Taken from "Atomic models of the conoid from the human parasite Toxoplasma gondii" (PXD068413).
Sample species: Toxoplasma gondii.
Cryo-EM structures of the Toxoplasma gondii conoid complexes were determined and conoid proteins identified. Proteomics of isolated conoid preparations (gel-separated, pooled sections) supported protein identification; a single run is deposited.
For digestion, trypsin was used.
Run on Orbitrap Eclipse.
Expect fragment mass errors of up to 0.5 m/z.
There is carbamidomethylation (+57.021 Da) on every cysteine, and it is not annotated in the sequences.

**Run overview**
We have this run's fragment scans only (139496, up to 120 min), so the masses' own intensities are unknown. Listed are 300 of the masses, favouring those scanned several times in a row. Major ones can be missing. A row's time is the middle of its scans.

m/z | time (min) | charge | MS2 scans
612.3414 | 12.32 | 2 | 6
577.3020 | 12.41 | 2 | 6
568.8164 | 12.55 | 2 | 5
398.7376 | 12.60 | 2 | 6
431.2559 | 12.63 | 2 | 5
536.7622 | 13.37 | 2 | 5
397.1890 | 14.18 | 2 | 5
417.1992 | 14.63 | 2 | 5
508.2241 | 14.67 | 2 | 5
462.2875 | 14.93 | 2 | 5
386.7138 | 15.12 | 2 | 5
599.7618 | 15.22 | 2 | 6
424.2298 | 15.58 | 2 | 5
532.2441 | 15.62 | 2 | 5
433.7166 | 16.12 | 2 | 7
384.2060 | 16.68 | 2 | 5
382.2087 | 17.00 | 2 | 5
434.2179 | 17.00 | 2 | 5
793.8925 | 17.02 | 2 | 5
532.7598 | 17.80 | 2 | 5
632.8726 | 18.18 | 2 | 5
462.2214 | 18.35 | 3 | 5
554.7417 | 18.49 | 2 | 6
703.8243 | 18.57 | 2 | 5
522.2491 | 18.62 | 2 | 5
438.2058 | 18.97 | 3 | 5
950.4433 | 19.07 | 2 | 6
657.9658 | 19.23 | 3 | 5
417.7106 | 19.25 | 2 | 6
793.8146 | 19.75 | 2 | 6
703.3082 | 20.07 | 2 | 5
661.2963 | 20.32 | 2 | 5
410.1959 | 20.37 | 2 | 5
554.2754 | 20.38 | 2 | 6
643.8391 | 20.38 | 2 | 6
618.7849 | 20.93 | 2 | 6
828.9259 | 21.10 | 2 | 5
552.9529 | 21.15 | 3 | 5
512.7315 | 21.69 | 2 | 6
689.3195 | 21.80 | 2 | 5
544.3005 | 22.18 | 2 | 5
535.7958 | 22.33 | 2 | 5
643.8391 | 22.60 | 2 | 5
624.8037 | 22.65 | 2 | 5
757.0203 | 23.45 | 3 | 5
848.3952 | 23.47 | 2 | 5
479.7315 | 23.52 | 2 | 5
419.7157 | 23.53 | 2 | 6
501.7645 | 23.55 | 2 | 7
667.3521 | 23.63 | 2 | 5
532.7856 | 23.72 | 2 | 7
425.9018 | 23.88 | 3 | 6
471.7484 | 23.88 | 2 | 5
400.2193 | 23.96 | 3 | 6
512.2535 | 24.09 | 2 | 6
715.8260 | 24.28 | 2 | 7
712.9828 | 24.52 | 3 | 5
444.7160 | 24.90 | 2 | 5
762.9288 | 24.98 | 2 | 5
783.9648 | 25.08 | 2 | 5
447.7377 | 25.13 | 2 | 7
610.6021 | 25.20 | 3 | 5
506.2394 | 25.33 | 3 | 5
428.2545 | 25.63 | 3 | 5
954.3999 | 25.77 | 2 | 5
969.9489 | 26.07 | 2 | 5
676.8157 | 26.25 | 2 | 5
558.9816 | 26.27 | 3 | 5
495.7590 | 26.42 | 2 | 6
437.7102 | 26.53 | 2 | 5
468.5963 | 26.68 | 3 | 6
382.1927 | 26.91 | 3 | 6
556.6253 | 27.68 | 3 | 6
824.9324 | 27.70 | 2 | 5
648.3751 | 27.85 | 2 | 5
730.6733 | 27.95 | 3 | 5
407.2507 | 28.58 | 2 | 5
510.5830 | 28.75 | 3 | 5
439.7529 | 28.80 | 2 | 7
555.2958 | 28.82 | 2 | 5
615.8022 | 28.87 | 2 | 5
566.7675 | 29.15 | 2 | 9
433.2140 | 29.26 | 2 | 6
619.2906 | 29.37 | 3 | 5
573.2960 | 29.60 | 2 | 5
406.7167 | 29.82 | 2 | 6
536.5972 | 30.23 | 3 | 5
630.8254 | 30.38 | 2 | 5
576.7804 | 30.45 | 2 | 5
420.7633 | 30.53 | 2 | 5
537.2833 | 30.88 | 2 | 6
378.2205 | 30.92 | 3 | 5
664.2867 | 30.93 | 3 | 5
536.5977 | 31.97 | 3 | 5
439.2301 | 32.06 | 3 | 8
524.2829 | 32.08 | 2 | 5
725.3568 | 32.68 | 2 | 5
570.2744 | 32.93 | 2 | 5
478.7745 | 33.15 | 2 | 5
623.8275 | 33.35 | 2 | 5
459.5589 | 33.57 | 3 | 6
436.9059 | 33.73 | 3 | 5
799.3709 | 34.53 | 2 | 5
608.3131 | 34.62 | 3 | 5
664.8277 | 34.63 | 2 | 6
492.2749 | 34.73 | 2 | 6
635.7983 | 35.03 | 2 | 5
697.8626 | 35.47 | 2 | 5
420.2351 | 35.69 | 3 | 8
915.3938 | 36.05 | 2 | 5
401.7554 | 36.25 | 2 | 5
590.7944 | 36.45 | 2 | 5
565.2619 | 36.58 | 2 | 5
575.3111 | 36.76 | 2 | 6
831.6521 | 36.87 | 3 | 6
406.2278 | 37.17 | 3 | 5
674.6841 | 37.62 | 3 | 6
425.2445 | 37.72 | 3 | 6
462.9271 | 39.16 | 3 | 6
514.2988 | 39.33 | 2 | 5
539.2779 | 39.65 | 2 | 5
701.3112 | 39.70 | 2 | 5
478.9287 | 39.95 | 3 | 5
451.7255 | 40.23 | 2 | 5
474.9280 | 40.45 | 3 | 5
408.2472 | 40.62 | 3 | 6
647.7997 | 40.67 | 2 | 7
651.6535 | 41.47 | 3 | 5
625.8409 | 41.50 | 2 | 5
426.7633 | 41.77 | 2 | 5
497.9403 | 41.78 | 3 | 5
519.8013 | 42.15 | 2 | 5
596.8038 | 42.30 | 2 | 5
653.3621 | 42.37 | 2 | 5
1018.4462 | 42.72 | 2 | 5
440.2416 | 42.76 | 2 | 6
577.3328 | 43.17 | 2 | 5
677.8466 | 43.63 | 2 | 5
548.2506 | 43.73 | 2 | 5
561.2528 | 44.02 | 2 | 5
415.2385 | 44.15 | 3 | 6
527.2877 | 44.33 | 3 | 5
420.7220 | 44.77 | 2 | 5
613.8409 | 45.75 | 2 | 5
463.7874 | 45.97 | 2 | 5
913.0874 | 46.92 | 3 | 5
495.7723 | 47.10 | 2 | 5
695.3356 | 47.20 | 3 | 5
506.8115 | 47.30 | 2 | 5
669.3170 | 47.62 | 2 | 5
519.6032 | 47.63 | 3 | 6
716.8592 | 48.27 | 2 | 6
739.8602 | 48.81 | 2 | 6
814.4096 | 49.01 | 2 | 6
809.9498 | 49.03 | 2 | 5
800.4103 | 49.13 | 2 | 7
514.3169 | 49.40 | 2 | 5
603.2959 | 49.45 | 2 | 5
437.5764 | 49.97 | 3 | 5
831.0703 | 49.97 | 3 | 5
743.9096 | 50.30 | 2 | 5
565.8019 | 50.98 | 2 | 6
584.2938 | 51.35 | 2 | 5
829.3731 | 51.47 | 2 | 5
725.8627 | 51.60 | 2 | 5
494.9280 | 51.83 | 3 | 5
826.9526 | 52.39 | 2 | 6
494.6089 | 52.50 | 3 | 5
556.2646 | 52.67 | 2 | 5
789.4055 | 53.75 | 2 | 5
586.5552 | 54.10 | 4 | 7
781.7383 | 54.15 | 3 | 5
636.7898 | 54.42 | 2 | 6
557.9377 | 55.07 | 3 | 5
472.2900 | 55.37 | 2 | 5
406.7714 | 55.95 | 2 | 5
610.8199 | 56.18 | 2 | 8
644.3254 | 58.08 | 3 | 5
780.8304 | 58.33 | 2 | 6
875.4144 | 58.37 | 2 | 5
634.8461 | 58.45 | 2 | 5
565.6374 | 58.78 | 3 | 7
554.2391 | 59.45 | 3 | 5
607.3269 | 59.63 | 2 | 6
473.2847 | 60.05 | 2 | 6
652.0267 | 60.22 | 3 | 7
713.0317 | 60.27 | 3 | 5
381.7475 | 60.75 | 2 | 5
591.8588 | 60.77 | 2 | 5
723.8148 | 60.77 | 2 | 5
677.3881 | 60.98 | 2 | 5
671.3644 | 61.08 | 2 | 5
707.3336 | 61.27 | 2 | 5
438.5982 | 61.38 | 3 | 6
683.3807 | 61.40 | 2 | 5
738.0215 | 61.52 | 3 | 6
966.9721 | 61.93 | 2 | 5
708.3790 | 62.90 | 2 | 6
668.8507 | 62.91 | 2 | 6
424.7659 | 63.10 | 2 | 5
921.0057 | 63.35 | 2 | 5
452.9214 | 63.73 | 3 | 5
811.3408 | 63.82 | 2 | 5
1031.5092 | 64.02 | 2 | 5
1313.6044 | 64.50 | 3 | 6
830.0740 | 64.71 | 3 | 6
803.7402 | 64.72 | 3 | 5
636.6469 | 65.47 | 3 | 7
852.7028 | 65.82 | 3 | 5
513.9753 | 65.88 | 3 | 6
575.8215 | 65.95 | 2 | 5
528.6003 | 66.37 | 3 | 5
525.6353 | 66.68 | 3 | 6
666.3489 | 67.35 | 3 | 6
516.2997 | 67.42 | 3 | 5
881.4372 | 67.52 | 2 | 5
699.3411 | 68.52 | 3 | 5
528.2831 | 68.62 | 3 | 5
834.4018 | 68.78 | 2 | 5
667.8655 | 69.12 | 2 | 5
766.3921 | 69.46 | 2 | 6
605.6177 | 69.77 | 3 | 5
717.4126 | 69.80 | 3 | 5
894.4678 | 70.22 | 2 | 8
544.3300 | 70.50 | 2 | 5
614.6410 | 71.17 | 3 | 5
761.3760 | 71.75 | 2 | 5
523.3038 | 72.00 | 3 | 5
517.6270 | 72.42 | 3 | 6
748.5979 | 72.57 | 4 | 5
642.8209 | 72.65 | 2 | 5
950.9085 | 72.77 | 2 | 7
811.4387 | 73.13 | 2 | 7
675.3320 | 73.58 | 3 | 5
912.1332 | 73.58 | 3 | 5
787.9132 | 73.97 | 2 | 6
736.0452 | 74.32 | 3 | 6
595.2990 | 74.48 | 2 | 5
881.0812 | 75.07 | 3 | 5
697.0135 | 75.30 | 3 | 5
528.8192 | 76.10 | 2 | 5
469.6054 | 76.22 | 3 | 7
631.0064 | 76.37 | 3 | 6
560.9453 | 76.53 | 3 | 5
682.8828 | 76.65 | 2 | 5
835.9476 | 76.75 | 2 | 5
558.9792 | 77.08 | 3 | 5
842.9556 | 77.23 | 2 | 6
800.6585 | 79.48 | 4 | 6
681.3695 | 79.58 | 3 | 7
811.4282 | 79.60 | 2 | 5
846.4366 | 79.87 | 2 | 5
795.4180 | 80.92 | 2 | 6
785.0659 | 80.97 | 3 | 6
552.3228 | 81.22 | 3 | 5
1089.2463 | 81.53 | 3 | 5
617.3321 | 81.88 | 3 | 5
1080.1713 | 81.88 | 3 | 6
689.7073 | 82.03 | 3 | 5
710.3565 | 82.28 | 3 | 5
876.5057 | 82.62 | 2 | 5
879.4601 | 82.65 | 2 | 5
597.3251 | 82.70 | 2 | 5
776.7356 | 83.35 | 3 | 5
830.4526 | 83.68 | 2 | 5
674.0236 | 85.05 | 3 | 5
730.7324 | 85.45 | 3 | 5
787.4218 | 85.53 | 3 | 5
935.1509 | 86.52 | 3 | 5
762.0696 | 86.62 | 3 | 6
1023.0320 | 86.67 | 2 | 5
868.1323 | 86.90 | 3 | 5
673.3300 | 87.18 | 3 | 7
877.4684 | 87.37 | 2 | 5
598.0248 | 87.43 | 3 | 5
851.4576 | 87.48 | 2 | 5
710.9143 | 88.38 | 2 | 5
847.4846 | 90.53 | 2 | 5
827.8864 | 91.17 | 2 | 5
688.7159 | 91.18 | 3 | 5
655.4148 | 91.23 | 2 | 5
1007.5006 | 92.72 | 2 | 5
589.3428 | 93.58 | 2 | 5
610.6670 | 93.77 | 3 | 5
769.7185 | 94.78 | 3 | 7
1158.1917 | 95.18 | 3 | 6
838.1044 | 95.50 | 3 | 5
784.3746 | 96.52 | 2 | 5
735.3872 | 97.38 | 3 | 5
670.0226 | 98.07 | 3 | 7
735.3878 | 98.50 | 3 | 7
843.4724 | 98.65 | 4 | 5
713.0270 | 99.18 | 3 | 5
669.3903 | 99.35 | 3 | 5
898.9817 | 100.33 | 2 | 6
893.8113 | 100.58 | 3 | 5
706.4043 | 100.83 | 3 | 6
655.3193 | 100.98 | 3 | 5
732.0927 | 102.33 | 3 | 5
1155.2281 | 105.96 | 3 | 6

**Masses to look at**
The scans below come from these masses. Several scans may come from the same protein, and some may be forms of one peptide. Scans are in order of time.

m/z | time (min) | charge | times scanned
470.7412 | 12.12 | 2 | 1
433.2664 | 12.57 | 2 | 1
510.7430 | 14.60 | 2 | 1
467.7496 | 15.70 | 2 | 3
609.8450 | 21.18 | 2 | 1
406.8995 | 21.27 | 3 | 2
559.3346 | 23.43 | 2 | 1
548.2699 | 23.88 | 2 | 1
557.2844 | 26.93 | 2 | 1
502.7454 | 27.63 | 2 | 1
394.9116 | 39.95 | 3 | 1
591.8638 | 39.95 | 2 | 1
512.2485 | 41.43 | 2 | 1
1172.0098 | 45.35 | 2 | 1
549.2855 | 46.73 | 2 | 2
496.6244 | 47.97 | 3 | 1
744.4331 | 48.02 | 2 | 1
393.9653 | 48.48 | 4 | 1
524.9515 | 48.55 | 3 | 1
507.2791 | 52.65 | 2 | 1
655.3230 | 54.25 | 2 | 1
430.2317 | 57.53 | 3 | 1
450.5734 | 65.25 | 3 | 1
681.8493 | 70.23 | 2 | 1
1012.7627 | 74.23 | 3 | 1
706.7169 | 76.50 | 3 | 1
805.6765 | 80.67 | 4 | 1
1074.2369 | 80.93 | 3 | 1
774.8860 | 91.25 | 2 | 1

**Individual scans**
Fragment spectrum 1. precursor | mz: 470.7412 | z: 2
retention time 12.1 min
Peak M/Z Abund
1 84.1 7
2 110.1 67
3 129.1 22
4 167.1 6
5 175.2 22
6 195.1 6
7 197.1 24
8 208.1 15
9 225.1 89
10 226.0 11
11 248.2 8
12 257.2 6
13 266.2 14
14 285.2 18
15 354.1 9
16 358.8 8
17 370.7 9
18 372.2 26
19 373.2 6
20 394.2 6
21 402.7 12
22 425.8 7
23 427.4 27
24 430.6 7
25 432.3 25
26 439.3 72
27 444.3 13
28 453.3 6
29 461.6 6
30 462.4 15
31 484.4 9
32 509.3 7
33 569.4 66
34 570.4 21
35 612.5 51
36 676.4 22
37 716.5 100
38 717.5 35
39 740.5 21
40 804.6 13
Fragment assignments:
ion	m/z
y1	175.2
y4	432.3
y5	569.4
y5++	285.2
y6	716.5
y6++	358.8
y7++	427.4
b2	225.1
b3	372.2
b4	509.3
b3-H2O	354.1
a2	197.1
imm(H)	110.1
b3 13C	373.2
y5 13C	570.4
y6 13C	717.5
Candidate: SHFHSVAR (high)
From: Formin FRM1 (FRM1, S8F5G6)

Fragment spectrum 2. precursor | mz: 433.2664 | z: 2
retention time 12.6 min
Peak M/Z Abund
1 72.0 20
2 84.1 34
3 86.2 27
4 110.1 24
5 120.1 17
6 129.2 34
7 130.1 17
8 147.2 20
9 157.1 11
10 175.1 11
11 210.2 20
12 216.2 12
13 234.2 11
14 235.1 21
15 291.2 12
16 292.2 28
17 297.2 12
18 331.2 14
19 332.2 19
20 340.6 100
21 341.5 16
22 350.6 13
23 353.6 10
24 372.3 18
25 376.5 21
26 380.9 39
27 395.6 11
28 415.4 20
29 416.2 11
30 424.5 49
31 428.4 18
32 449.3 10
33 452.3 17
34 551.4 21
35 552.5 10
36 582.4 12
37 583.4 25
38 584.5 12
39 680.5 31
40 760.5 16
Fragment assignments:
ion	m/z
y1	147.2
y3	372.3
y6	583.4
y1-H2O	129.2
y4-NH3	452.3
precursor-H2O++	424.5
y6 13C	584.5
Candidate: GPKGGPPKK (medium)
From: Formin FRM1 (FRM1, S8F5G6), if the peptide is right

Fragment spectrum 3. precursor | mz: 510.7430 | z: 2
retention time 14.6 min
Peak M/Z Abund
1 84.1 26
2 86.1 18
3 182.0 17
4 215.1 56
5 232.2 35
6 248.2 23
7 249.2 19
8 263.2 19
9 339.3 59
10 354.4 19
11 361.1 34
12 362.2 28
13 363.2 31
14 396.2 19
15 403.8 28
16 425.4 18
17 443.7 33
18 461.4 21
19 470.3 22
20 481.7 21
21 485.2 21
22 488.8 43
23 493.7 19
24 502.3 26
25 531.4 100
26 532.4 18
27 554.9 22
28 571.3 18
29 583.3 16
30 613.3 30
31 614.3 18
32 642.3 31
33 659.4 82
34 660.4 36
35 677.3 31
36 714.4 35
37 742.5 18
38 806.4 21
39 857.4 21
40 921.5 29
Fragment assignments:
ion	m/z
y2	232.2
y3	361.1
y5	531.4
y6	659.4
y7	806.4
y7++	403.8
y8	921.5
y8++	461.4
b2	215.1
b3	362.2
b6-H2O	642.3
imm(L/I)	86.1
y5 13C	532.4
Candidate: VDM(+15.99)QGIEGR (high)
From: Formin FRM1 (FRM1, S8F5G6)

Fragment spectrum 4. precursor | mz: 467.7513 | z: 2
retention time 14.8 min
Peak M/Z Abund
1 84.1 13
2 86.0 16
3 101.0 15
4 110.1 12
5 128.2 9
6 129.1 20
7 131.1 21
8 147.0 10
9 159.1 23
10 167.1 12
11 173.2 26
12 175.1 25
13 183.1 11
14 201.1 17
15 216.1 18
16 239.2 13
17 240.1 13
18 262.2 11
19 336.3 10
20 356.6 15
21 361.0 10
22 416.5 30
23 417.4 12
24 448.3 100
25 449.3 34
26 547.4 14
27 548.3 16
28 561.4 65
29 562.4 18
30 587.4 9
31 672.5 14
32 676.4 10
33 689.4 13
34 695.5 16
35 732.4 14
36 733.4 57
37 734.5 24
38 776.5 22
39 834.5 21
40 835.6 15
Fragment assignments:
ion	m/z
y1	175.1
y2	262.2
y4	448.3
y5	561.4
y6	689.4
y7	776.5
b2	159.1
a2	131.1
a8	732.4
imm(L/I)	86.0
y4 13C	449.3
y5 13C	562.4
Candidate: ASSQISVSR (high)
From: Formin FRM1 (FRM1, S8F5G6)

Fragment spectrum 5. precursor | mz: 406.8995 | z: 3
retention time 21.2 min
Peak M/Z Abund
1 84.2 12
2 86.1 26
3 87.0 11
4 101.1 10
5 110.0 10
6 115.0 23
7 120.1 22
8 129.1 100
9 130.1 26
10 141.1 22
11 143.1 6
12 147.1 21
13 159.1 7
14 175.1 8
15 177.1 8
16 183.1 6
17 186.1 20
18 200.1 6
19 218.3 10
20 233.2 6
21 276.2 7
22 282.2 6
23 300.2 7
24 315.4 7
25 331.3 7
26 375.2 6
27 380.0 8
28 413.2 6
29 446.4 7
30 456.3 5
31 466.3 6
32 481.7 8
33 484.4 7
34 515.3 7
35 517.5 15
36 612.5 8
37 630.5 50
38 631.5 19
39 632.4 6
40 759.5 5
Fragment assignments:
ion	m/z
y1	147.1
y2	218.3
y3	331.3
y6	630.5
y7++	380.0
y9++	481.7
y10++	517.5
b2	115.0
b3	186.1
y1-H2O	129.1
y2-H2O	200.1
y5-H2O	515.3
imm(L/I)	86.1
imm(F)	120.1
y6 13C	631.5
Candidate: GGAAGFKPTTLAK (high)
From: Formin FRM1 (FRM1, S8F5G6)

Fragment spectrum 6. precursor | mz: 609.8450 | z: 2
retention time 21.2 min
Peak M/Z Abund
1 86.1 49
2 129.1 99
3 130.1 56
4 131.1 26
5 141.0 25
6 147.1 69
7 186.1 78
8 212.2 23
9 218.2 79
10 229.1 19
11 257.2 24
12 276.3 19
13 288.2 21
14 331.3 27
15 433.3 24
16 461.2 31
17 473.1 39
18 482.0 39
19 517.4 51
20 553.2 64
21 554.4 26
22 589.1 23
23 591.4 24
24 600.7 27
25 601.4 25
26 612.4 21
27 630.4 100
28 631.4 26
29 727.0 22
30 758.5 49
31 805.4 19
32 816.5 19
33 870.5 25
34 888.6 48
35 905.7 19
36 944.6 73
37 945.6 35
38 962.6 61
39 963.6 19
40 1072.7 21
Same neutral mass as scan 5, at another charge and at about the same time. The peaks in common include scan 5's b3, y1, y2, y3, y6, y9++ and y10++.
Fragment assignments:
ion	m/z
y1	147.1
y2	218.2
y3	331.3
y6	630.4
y7	758.5
y8	905.7
y9	962.6
y9++	482.0
y10++	517.4
y11++	553.2
b3	186.1
b4	257.2
b6	461.2
b10	888.6
b12	1072.7
y1-H2O	129.1
y6-H2O	612.4
b10-H2O	870.5
a4	229.1
a6	433.3
precursor-H2O++	600.7
imm(L/I)	86.1
y6 13C	631.4
y9 13C	963.6
Candidate: GGAAGFKPTTLAK (high)
From: Formin FRM1 (FRM1, S8F5G6)

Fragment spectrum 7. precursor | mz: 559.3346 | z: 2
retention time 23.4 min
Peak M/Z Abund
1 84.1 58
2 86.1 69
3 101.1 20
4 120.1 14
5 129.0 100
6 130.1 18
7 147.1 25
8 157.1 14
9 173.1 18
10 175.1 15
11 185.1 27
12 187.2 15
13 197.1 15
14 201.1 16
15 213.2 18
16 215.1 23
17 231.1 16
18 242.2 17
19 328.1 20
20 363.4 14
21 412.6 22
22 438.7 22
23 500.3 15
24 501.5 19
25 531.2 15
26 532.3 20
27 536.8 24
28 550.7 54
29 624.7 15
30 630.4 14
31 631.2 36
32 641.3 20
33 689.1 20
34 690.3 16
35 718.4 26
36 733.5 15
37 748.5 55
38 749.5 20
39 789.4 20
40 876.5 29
Fragment assignments:
ion	m/z
y1	147.1
y6	748.5
y7	876.5
b2	242.2
y1-H2O	129.0
a1	101.1
precursor-H2O++	550.7
imm(L/I)	86.1
imm(F)	120.1
y6 13C	749.5
Candidate: KIKPDELFK (high)
From: Formin FRM1 (FRM1, S8F5G6)

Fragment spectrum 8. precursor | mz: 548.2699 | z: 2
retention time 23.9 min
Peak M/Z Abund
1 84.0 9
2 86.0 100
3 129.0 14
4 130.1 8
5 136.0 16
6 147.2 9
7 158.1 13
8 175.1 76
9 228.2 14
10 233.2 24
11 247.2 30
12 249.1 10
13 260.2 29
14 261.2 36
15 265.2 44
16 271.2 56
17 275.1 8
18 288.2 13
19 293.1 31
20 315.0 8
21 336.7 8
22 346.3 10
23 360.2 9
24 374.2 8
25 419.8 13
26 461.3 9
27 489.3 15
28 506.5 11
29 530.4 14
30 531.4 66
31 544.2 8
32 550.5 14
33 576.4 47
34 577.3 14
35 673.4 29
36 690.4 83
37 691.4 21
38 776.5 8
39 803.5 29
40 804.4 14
Fragment assignments:
ion	m/z
y1	147.2
y2	260.2
y5	489.3
y6	576.4
y7	690.4
y8	803.5
b2	293.1
b2-H2O	275.1
a2	265.2
imm(L/I)	86.0
imm(Y)	136.0
y6 13C	577.3
y7 13C	691.4
y8 13C	804.4
Candidate: EYINSGGDLK (high)
From: Formin FRM1 (FRM1, S8F5G6)

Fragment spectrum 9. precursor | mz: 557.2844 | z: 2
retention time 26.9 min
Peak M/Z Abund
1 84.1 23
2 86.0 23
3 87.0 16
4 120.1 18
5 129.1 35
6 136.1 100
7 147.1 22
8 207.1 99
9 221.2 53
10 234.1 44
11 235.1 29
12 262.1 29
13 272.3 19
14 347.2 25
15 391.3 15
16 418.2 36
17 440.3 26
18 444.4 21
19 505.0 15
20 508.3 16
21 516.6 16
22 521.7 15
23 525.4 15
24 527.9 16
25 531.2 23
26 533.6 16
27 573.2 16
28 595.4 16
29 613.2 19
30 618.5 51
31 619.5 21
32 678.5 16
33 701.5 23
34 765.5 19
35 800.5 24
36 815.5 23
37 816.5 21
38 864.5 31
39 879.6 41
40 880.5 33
Fragment assignments:
ion	m/z
y1	147.1
y2	234.1
y3	347.2
y4	418.2
y5	531.2
y6	618.5
y7	765.5
y8	879.6
y8++	440.3
y9++	521.7
y1-H2O	129.1
a2	207.1
imm(L/I)	86.0
imm(Y)	136.1
y6 13C	619.5
Candidate: AYNM(+15.99)SIALSK (high)
From: Formin FRM1 (FRM1, S8F5G6)

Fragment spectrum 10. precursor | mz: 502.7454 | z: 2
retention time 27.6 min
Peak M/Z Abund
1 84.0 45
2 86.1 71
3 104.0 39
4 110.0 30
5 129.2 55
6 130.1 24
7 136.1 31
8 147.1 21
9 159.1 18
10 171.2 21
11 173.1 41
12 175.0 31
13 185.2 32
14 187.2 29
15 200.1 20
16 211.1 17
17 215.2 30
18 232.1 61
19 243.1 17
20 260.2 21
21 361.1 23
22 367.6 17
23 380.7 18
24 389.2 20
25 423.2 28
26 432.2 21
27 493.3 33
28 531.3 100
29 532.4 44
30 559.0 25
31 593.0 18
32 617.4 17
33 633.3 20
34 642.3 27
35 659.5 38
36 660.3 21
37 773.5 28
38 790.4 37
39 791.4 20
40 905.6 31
Against scan 3, the neutral mass is about 16.00 Da lighter. The peaks in common include scan 3's b2, y2, y3, y5 and y6. Shifted by that mass: that scan's y7 to 790.4, y8 to 905.6.
Fragment assignments:
ion	m/z
y1	175.0
y2	232.1
y3	361.1
y5	531.3
y6	659.5
y7	790.4
y8	905.6
b2	215.2
b7	773.5
y6-NH3	642.3
a2	187.2
precursor-H2O++	493.3
imm(L/I)	86.1
imm(M)	104.0
y5 13C	532.4
y6 13C	660.3
y7 13C	791.4
Candidate: VDMQGIEGR (high)
From: Formin FRM1 (FRM1, S8F5G6)

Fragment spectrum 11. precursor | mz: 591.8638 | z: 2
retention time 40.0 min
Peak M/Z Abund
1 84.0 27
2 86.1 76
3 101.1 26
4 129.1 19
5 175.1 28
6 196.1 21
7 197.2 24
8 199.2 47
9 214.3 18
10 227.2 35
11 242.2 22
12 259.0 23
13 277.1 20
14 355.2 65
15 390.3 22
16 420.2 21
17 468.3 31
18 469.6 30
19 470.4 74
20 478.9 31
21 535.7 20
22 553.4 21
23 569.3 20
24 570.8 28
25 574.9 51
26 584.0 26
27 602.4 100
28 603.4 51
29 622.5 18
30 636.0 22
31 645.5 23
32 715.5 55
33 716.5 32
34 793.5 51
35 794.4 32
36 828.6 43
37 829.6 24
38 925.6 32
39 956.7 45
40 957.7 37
Fragment assignments:
ion	m/z
y1	175.1
y3	390.3
y5	602.4
y6	715.5
y7	828.6
y8	956.7
y8++	478.9
b2	227.2
b3	355.2
b4	468.3
b7	793.5
a2	199.2
y5 13C	603.4
y6 13C	716.5
b7 13C	794.4
y7 13C	829.6
Candidate: IIQLLPDSKR (high)
From: Formin FRM1 (FRM1, S8F5G6)

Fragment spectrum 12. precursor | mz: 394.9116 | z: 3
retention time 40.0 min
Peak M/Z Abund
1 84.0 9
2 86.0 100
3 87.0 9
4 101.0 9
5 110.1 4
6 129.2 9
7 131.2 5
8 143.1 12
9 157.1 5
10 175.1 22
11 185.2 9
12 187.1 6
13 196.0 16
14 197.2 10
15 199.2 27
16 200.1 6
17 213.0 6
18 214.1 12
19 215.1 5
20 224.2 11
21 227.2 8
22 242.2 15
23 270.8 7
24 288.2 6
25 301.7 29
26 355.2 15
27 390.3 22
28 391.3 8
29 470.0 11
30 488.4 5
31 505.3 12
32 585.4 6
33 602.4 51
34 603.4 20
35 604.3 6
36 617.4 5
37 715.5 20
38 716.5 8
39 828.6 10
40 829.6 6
Same neutral mass as scan 11, in a different charge state and at about the same time. Shared peaks include that scan's b2, b3, y1, y3, y5, y6 and y7.
Fragment assignments:
ion	m/z
y1	175.1
y3	390.3
y4	505.3
y5	602.4
y5++	301.7
y6	715.5
y7	828.6
b2	227.2
b3	355.2
y1-H2O	157.1
y5-NH3	585.4
y8-H2O++	470.0
a2	199.2
imm(L/I)	86.0
y3 13C	391.3
y5 13C	603.4
y6 13C	716.5
y7 13C	829.6
Candidate: IIQLLPDSKR (high)
From: Formin FRM1 (FRM1, S8F5G6)

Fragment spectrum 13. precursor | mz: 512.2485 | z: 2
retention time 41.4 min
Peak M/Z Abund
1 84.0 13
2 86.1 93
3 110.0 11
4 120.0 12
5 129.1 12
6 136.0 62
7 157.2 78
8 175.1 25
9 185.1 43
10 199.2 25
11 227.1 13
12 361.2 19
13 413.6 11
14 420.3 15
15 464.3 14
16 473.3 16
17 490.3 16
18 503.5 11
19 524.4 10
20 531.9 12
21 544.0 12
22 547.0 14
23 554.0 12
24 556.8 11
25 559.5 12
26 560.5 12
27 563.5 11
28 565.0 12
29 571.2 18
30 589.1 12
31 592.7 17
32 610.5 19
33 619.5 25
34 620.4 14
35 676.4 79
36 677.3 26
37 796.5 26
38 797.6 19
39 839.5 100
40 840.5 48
Fragment assignments:
ion	m/z
y1	175.1
y2	361.2
y3	490.3
y5	676.4
y6	839.5
y6++	420.3
b2	185.1
y3-NH3	473.3
a2 or y1-H2O	157.2
precursor-H2O++	503.5
imm(L/I)	86.1
imm(Y)	136.0
y5 13C	677.3
y6 13C	840.5
Candidate: ALYGEEWR (high)
From: Formin FRM1 (FRM1, S8F5G6)

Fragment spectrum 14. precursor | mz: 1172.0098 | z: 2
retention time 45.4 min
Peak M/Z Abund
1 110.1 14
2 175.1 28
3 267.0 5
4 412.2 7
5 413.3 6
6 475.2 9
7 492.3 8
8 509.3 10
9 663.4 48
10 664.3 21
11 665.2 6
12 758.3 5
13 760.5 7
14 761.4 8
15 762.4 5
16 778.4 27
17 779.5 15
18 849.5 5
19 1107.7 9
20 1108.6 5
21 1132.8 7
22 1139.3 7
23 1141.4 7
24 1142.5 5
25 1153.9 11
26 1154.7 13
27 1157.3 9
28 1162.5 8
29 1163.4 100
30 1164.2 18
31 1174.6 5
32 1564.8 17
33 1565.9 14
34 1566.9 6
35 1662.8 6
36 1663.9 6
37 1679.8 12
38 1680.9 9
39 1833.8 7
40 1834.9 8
Fragment assignments:
ion	m/z
y1	175.1
y9	849.5
y17	1833.8
b4	509.3
b4-NH3	492.3
y7 or b6	663.4
b7-NH3 or y8-NH3	761.4
y8 or b7	778.4
y20++ or y11	1107.7
y14 or b13	1564.8
y15 or b14	1679.8
precursor-H2O++	1162.5
imm(H)	110.1
y17 13C	1834.9
Candidate: QSHRPGDFFYEEADGAASSDR isolated at M+1 (fairly high)
From: Formin FRM1 (FRM1, S8F5G6)

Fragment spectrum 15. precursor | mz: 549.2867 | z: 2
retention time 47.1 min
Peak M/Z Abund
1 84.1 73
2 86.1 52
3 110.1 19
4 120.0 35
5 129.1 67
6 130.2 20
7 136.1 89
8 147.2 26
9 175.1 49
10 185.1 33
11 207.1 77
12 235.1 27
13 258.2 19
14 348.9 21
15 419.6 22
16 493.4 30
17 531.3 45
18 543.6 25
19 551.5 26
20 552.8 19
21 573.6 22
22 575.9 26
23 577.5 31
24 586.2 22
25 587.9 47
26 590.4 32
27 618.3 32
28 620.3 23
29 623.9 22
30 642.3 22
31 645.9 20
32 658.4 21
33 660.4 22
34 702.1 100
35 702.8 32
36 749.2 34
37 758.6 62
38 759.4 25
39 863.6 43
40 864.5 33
Compared with scan 9, the neutral mass is about 16.00 Da lighter. Recurring here: scan 9's y1, y5 and y6. Shifted by that mass: scan 9's y7 to 749.2, y8 to 863.6.
Fragment assignments:
ion	m/z
y1	147.2
y5	531.3
y6	618.3
y7	749.2
y8	863.6
b2	235.1
y1-H2O	129.1
a2	207.1
imm(L/I)	86.1
imm(Y)	136.1
Candidate: AYNMSIALSK (high)
From: Formin FRM1 (FRM1, S8F5G6)

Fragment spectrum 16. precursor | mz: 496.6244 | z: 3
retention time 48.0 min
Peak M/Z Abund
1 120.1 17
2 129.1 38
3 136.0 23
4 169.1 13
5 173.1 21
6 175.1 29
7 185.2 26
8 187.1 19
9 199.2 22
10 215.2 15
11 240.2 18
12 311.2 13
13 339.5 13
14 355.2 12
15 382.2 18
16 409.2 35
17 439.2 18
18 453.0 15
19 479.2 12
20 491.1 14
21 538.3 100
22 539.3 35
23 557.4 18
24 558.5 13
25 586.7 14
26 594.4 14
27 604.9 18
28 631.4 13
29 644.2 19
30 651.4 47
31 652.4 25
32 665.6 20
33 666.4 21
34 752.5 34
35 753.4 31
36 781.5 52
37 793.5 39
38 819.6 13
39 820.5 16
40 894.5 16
Fragment assignments:
ion	m/z
y1	175.1
y3	409.2
y4	538.3
y5	651.4
y6	752.5
y8	894.5
y12++	631.4
b3	355.2
b6	594.4
b7	665.6
b9-H2O	819.6
a2	199.2
imm(Y)	136.0
y4 13C	539.3
y5 13C	652.4
Candidate: LLKPAAAATLEAYR (high)
From: Formin FRM1 (FRM1, S8F5G6)

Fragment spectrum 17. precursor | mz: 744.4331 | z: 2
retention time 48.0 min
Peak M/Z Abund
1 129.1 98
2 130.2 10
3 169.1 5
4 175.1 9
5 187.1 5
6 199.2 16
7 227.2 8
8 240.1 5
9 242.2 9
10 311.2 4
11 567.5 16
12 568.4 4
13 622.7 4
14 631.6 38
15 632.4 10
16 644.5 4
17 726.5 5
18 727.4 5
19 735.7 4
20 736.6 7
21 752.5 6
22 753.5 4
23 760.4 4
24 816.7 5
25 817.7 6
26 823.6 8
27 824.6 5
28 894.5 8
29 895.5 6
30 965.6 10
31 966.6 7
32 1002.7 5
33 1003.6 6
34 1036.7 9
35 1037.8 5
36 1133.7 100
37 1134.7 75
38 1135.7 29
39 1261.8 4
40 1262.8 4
Same neutral mass as scan 16, in a different charge state and at about the same time. Recurring here: that scan's y1, y6, y8 and y12++.
Fragment assignments:
ion	m/z
y1	175.1
y6	752.5
y7	823.6
y8	894.5
y9	965.6
y10	1036.7
y11	1133.7
y11++	567.5
y12	1261.8
y12++	631.6
b2	227.2
b8	736.6
a2	199.2
precursor-H2O++	735.7
y7 13C	824.6
y8 13C	895.5
y9 13C	966.6
y10 13C	1037.8
y11 13C	1134.7
Candidate: LLKPAAAATLEAYR (high)
From: Formin FRM1 (FRM1, S8F5G6)

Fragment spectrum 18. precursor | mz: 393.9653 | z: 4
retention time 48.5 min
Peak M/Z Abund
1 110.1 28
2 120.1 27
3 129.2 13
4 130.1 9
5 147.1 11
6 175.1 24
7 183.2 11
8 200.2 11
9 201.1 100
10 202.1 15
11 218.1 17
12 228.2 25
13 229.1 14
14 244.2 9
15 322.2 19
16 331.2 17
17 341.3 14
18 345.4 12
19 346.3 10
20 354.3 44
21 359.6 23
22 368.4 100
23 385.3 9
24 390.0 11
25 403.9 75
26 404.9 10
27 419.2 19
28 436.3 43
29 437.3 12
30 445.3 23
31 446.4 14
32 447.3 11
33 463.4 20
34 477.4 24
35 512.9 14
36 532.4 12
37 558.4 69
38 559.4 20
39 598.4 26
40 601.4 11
Fragment assignments:
ion	m/z
y1	175.1
y2	322.2
y3	436.3
b5	598.4
b6++	368.4
b7++	403.9
b8++	477.4
b9++	512.9
imm(H)	110.1
imm(F)	120.1
y3 13C	437.3
Candidate: QRLEAHAFALNFR (high)
From: Formin FRM1 (FRM1, S8F5G6)

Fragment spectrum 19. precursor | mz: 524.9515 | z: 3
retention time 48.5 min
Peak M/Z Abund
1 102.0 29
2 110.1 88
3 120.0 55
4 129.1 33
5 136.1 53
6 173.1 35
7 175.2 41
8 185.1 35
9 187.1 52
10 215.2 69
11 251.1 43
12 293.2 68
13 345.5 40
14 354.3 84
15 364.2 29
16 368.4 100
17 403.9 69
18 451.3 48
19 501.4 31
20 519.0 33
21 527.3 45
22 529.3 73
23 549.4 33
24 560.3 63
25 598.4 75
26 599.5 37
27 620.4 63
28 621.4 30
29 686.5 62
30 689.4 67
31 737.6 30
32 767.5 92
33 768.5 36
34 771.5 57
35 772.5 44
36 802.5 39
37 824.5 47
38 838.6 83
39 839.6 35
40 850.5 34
The same neutral mass as scan 18, at another charge and at about the same time. Shared peaks include that scan's b5, b6++, b7++ and y1.
Fragment assignments:
ion	m/z
y1	175.2
y4	549.4
y5	620.4
y6	767.5
y7	838.6
b4	527.3
b5	598.4
b6++	368.4
b7++	403.9
precursor-H2O+++	519.0
imm(H)	110.1
imm(F)	120.0
b5 13C	599.5
y5 13C	621.4
y6 13C	768.5
y7 13C	839.6
Candidate: QRLEAHAFALNFR (high)
From: Formin FRM1 (FRM1, S8F5G6)

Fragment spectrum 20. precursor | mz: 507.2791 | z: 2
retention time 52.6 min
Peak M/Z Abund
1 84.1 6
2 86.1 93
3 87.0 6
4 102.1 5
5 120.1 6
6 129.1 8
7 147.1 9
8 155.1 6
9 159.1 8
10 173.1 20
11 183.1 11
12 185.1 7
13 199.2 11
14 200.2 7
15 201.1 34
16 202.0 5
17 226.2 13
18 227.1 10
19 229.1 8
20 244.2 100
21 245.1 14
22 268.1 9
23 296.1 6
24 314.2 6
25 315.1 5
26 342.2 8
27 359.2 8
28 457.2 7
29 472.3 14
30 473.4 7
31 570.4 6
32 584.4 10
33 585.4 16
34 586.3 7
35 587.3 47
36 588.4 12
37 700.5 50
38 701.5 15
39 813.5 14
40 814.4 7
Fragment assignments:
ion	m/z
y1	147.1
y2	244.2
y3	359.2
y4	472.3
y5	587.3
y6	700.5
y7	813.5
b2	201.1
b3	314.2
y1-H2O	129.1
y2-H2O	226.2
y3-NH3	342.2
y5-NH3	570.4
b2-H2O	183.1
b3-H2O	296.1
a1	102.1
a2	173.1
imm(L/I)	86.1
y5 13C	588.4
y6 13C	701.5
y7 13C	814.4
Candidate: EAIIDLDPK (high)
From: Formin FRM1 (FRM1, S8F5G6)

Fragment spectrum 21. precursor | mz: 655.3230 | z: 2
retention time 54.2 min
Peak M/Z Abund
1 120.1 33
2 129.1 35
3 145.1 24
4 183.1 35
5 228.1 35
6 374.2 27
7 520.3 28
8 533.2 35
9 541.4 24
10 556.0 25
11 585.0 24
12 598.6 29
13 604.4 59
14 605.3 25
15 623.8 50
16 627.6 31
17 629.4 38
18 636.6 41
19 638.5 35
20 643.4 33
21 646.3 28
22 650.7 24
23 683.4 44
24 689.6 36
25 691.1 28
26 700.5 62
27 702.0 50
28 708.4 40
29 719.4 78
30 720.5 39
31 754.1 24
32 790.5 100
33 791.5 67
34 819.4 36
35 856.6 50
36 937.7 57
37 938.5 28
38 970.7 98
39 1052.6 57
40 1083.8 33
Fragment assignments:
ion	m/z
y6	604.4
y7	719.4
y8	790.5
y9	937.7
y10	1052.6
b2	145.1
b5	520.3
precursor-H2O++	646.3
imm(F)	120.1
y6 13C	605.3
y7 13C	720.5
y9 13C	938.5
Candidate: GSLDFADASATVR (high)
From: Formin FRM1 (FRM1, S8F5G6)

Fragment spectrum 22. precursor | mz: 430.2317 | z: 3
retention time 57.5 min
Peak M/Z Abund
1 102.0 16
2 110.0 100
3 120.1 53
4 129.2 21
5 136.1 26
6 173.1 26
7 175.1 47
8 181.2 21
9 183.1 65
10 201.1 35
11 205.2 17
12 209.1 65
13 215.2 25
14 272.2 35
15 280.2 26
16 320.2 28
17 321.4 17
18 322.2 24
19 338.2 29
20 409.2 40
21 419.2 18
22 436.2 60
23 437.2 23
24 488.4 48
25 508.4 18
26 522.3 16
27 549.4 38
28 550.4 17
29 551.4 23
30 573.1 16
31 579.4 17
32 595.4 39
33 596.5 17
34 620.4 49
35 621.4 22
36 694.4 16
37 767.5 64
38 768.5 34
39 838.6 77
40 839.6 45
Compared with scan 18, the neutral mass is about 284.16 Da lighter. Recurring here: that scan's y1, y2 and y3.
Fragment assignments:
ion	m/z
y1	175.1
y2	322.2
y3	436.2
y4	549.4
y5	620.4
y6	767.5
y7	838.6
y8++	488.4
b5	522.3
y10-H2O++	579.4
a2	215.2
imm(H)	110.0
imm(F)	120.1
y3 13C	437.2
y4 13C	550.4
y5 13C	621.4
y6 13C	768.5
y7 13C	839.6
Candidate: LEAHAFALNFR (high)
From: Formin FRM1 (FRM1, S8F5G6)

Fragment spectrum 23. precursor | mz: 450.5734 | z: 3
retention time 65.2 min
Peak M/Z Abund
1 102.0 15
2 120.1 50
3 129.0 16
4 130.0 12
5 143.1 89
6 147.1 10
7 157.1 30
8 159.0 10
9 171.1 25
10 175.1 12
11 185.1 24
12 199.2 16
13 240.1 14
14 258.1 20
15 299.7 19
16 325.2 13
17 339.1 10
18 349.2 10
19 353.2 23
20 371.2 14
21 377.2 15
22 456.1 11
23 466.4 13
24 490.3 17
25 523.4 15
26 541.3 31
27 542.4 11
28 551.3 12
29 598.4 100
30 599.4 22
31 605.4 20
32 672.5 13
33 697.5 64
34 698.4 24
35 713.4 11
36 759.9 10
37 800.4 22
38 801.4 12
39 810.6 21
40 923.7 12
Fragment assignments:
ion	m/z
y1	175.1
y3	377.2
y4	490.3
y5	605.4
y8++	456.1
b2	185.1
b7	598.4
b7++	299.7
a2 or y1-H2O	157.1
imm(F)	120.1
b7 13C	599.4
Candidate: ALPSASAFDLTTR (high)
From: Formin FRM1 (FRM1, S8F5G6)

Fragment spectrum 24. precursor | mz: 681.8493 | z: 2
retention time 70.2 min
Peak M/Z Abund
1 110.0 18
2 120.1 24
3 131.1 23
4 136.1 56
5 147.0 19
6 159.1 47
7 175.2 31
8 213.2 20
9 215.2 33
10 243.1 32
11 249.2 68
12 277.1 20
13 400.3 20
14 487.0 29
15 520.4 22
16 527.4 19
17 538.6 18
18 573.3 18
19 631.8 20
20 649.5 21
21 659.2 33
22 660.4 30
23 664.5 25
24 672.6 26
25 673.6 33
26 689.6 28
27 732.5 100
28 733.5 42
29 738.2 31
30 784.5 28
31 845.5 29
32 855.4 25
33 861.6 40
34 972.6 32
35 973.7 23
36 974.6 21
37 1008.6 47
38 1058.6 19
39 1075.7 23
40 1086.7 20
Fragment assignments: no ion series assigned
Candidate: none found

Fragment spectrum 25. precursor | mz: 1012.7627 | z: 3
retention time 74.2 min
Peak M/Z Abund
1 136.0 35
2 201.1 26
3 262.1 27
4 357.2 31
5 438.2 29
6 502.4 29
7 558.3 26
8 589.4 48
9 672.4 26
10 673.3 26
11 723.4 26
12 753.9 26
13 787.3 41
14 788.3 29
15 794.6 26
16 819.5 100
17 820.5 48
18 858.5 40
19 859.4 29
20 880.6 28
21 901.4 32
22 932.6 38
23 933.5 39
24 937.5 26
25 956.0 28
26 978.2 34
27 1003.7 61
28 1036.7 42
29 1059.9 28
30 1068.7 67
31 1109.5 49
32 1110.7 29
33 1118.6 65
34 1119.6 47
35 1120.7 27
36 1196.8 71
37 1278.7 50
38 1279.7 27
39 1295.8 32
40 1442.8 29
Fragment assignments:
ion	m/z
y4	502.4
y5	589.4
y7	819.5
y8	932.6
y9	1003.7
y10	1118.6
y11	1278.7
y19++	1068.7
b2	201.1
b8	901.4
b20++	1109.5
imm(Y)	136.0
y7 13C	820.5
y10 13C	1119.6
y11 13C	1279.7
Candidate: EAYSDAYTPLENM(+15.99)ADACDAIDDSQNLK (fairly high)
From: Formin FRM1 (FRM1, S8F5G6)

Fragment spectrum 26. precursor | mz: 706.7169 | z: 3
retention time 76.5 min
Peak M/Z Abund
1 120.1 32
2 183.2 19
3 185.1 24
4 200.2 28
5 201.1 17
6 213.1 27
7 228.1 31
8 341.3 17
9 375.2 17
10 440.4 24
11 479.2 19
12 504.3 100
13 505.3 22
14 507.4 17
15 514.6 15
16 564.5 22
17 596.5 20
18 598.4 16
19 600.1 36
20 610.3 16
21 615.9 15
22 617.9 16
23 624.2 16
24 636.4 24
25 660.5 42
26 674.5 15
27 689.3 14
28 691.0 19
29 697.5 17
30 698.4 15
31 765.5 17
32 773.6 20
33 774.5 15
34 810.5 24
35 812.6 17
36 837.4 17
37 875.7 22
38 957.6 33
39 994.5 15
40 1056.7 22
Fragment assignments:
ion	m/z
y4	504.3
y6	660.5
y7	773.6
y17+++	636.4
b2	213.1
b7	810.5
b8	957.6
b9	1056.7
b10++	564.5
b11++	600.1
imm(F)	120.1
y4 13C	505.3
Candidate: LVDKPEQFVAAM(+15.99)LGVPLM(+15.99)K (high)
From: Formin FRM1 (FRM1, S8F5G6)

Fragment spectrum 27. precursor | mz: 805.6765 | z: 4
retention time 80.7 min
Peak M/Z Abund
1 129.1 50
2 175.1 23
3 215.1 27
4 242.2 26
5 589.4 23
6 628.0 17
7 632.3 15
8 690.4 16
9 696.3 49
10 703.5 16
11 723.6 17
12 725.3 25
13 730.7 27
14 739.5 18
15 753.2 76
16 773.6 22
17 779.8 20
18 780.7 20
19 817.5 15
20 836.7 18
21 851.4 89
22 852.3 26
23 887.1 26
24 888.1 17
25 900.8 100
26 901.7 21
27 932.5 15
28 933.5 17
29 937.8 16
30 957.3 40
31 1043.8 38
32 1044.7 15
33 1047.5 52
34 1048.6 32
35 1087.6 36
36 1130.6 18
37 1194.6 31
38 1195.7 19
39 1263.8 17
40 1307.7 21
Fragment assignments:
ion	m/z
y1	175.1
y5	589.4
y6	703.5
y7	817.5
y8	932.5
y9	1047.5
y10	1194.6
y11	1307.7
b2	242.2
b13++	696.3
b14++	753.2
b16++	851.4
b17++	900.8
b18++	957.3
b20++	1087.6
b20+++	725.3
y9 13C	1048.6
y10 13C	1195.7
Candidate: LKPGVEKDPQLGELPVVILM(+15.99)DDNNTELAR (high)
From: Formin FRM1 (FRM1, S8F5G6)

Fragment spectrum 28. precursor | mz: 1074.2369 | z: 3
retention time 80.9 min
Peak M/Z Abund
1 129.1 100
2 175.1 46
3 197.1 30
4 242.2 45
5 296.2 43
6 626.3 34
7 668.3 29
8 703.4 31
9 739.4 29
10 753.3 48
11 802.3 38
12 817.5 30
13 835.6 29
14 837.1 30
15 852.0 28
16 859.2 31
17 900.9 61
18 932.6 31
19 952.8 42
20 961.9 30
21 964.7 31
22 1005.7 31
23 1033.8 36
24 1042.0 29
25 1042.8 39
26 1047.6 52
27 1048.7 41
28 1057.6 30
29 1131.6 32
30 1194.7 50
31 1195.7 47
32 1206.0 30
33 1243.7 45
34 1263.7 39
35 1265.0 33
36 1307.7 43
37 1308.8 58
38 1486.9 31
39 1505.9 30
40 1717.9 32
Fragment assignments:
ion	m/z
y1	175.1
y6	703.4
y7	817.5
y8	932.6
y9	1047.6
y10	1194.7
y11	1307.7
b2	242.2
b9	964.7
b11	1206.0
b14++	753.3
b17++	900.9
y9 13C	1048.7
y10 13C	1195.7
Candidate: LKPGVEKDPQLGELPVVILM(+15.99)DDNNTELAR isolated at M+1 (fairly high)
From: Formin FRM1 (FRM1, S8F5G6)

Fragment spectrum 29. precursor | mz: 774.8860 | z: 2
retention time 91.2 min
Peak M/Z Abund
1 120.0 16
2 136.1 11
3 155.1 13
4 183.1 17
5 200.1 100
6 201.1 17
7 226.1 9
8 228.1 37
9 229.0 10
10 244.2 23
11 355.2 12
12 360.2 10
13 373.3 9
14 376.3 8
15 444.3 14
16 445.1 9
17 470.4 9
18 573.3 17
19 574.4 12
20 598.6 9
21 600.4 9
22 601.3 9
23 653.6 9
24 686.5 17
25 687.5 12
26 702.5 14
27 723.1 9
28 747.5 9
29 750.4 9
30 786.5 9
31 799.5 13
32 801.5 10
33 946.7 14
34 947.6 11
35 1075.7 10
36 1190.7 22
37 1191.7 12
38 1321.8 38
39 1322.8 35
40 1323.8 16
Fragment assignments:
ion	m/z
y2	244.2
y3	373.3
y4	444.3
y5	573.3
y6	686.5
y7	799.5
y8	946.7
y9	1075.7
y10	1190.7
y11	1321.8
b2	228.1
b6	750.4
y2-H2O	226.1
y3-H2O	355.2
a2	200.1
imm(F)	120.0
y8 13C	947.6
y10 13C	1191.7
y11 13C	1322.8
Candidate: NIMDEFLIEAEPK (high)
From: Formin FRM1 (FRM1, S8F5G6)

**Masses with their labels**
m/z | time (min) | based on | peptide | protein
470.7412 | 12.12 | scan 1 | SHFHSVAR | FRM1
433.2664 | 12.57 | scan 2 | GPKGGPPKK (uncertain) | FRM1, if the peptide is right
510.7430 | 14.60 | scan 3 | VDM(+15.99)QGIEGR | FRM1
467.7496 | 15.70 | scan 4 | ASSQISVSR | FRM1
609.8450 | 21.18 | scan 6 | GGAAGFKPTTLAK | FRM1
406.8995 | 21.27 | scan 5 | GGAAGFKPTTLAK | FRM1
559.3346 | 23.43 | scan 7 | KIKPDELFK | FRM1
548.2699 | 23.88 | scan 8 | EYINSGGDLK | FRM1
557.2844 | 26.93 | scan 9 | AYNM(+15.99)SIALSK | FRM1
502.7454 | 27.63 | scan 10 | VDMQGIEGR | FRM1
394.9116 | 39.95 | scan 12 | IIQLLPDSKR | FRM1
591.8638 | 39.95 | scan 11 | IIQLLPDSKR | FRM1
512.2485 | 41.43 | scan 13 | ALYGEEWR | FRM1
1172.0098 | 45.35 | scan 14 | QSHRPGDFFYEEADGAASSDR isolated at M+1 | FRM1
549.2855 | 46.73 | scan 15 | AYNMSIALSK | FRM1
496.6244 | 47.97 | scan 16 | LLKPAAAATLEAYR | FRM1
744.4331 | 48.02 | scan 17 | LLKPAAAATLEAYR | FRM1
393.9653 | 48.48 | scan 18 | QRLEAHAFALNFR | FRM1
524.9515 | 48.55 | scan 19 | QRLEAHAFALNFR | FRM1
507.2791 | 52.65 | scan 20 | EAIIDLDPK | FRM1
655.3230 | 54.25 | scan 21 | GSLDFADASATVR | FRM1
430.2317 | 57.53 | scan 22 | LEAHAFALNFR | FRM1
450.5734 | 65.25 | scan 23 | ALPSASAFDLTTR | FRM1
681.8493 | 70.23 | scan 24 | unlabelled | -
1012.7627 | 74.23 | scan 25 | EAYSDAYTPLENM(+15.99)ADACDAIDDSQNLK | FRM1
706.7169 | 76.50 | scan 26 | LVDKPEQFVAAM(+15.99)LGVPLM(+15.99)K | FRM1
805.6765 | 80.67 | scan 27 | LKPGVEKDPQLGELPVVILM(+15.99)DDNNTELAR | FRM1
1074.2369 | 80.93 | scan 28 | LKPGVEKDPQLGELPVVILM(+15.99)DDNNTELAR isolated at M+1 | FRM1
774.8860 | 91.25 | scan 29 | NIMDEFLIEAEPK | FRM1

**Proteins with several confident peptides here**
- Scans 1, 3, 4, 5, 6, 7, 8, 9, 10, 11, 12, 13, 14, 15, 16, 17, 18, 19, 20, 21, 22, 23, 25, 26, 27, 28 and 29: 20 peptides of Formin FRM1 (FRM1, S8F5G6). These scans cover residues 982-1024, 1028-1054, 1070-1077, 1080-1087, 4427-4455, 4656-4675, 4686-4694, 4719-4787, 4808-4820, 4865-4873, 4909-4921 and 4952-4960 of its 5009 residues. Scan 2 may belong here too.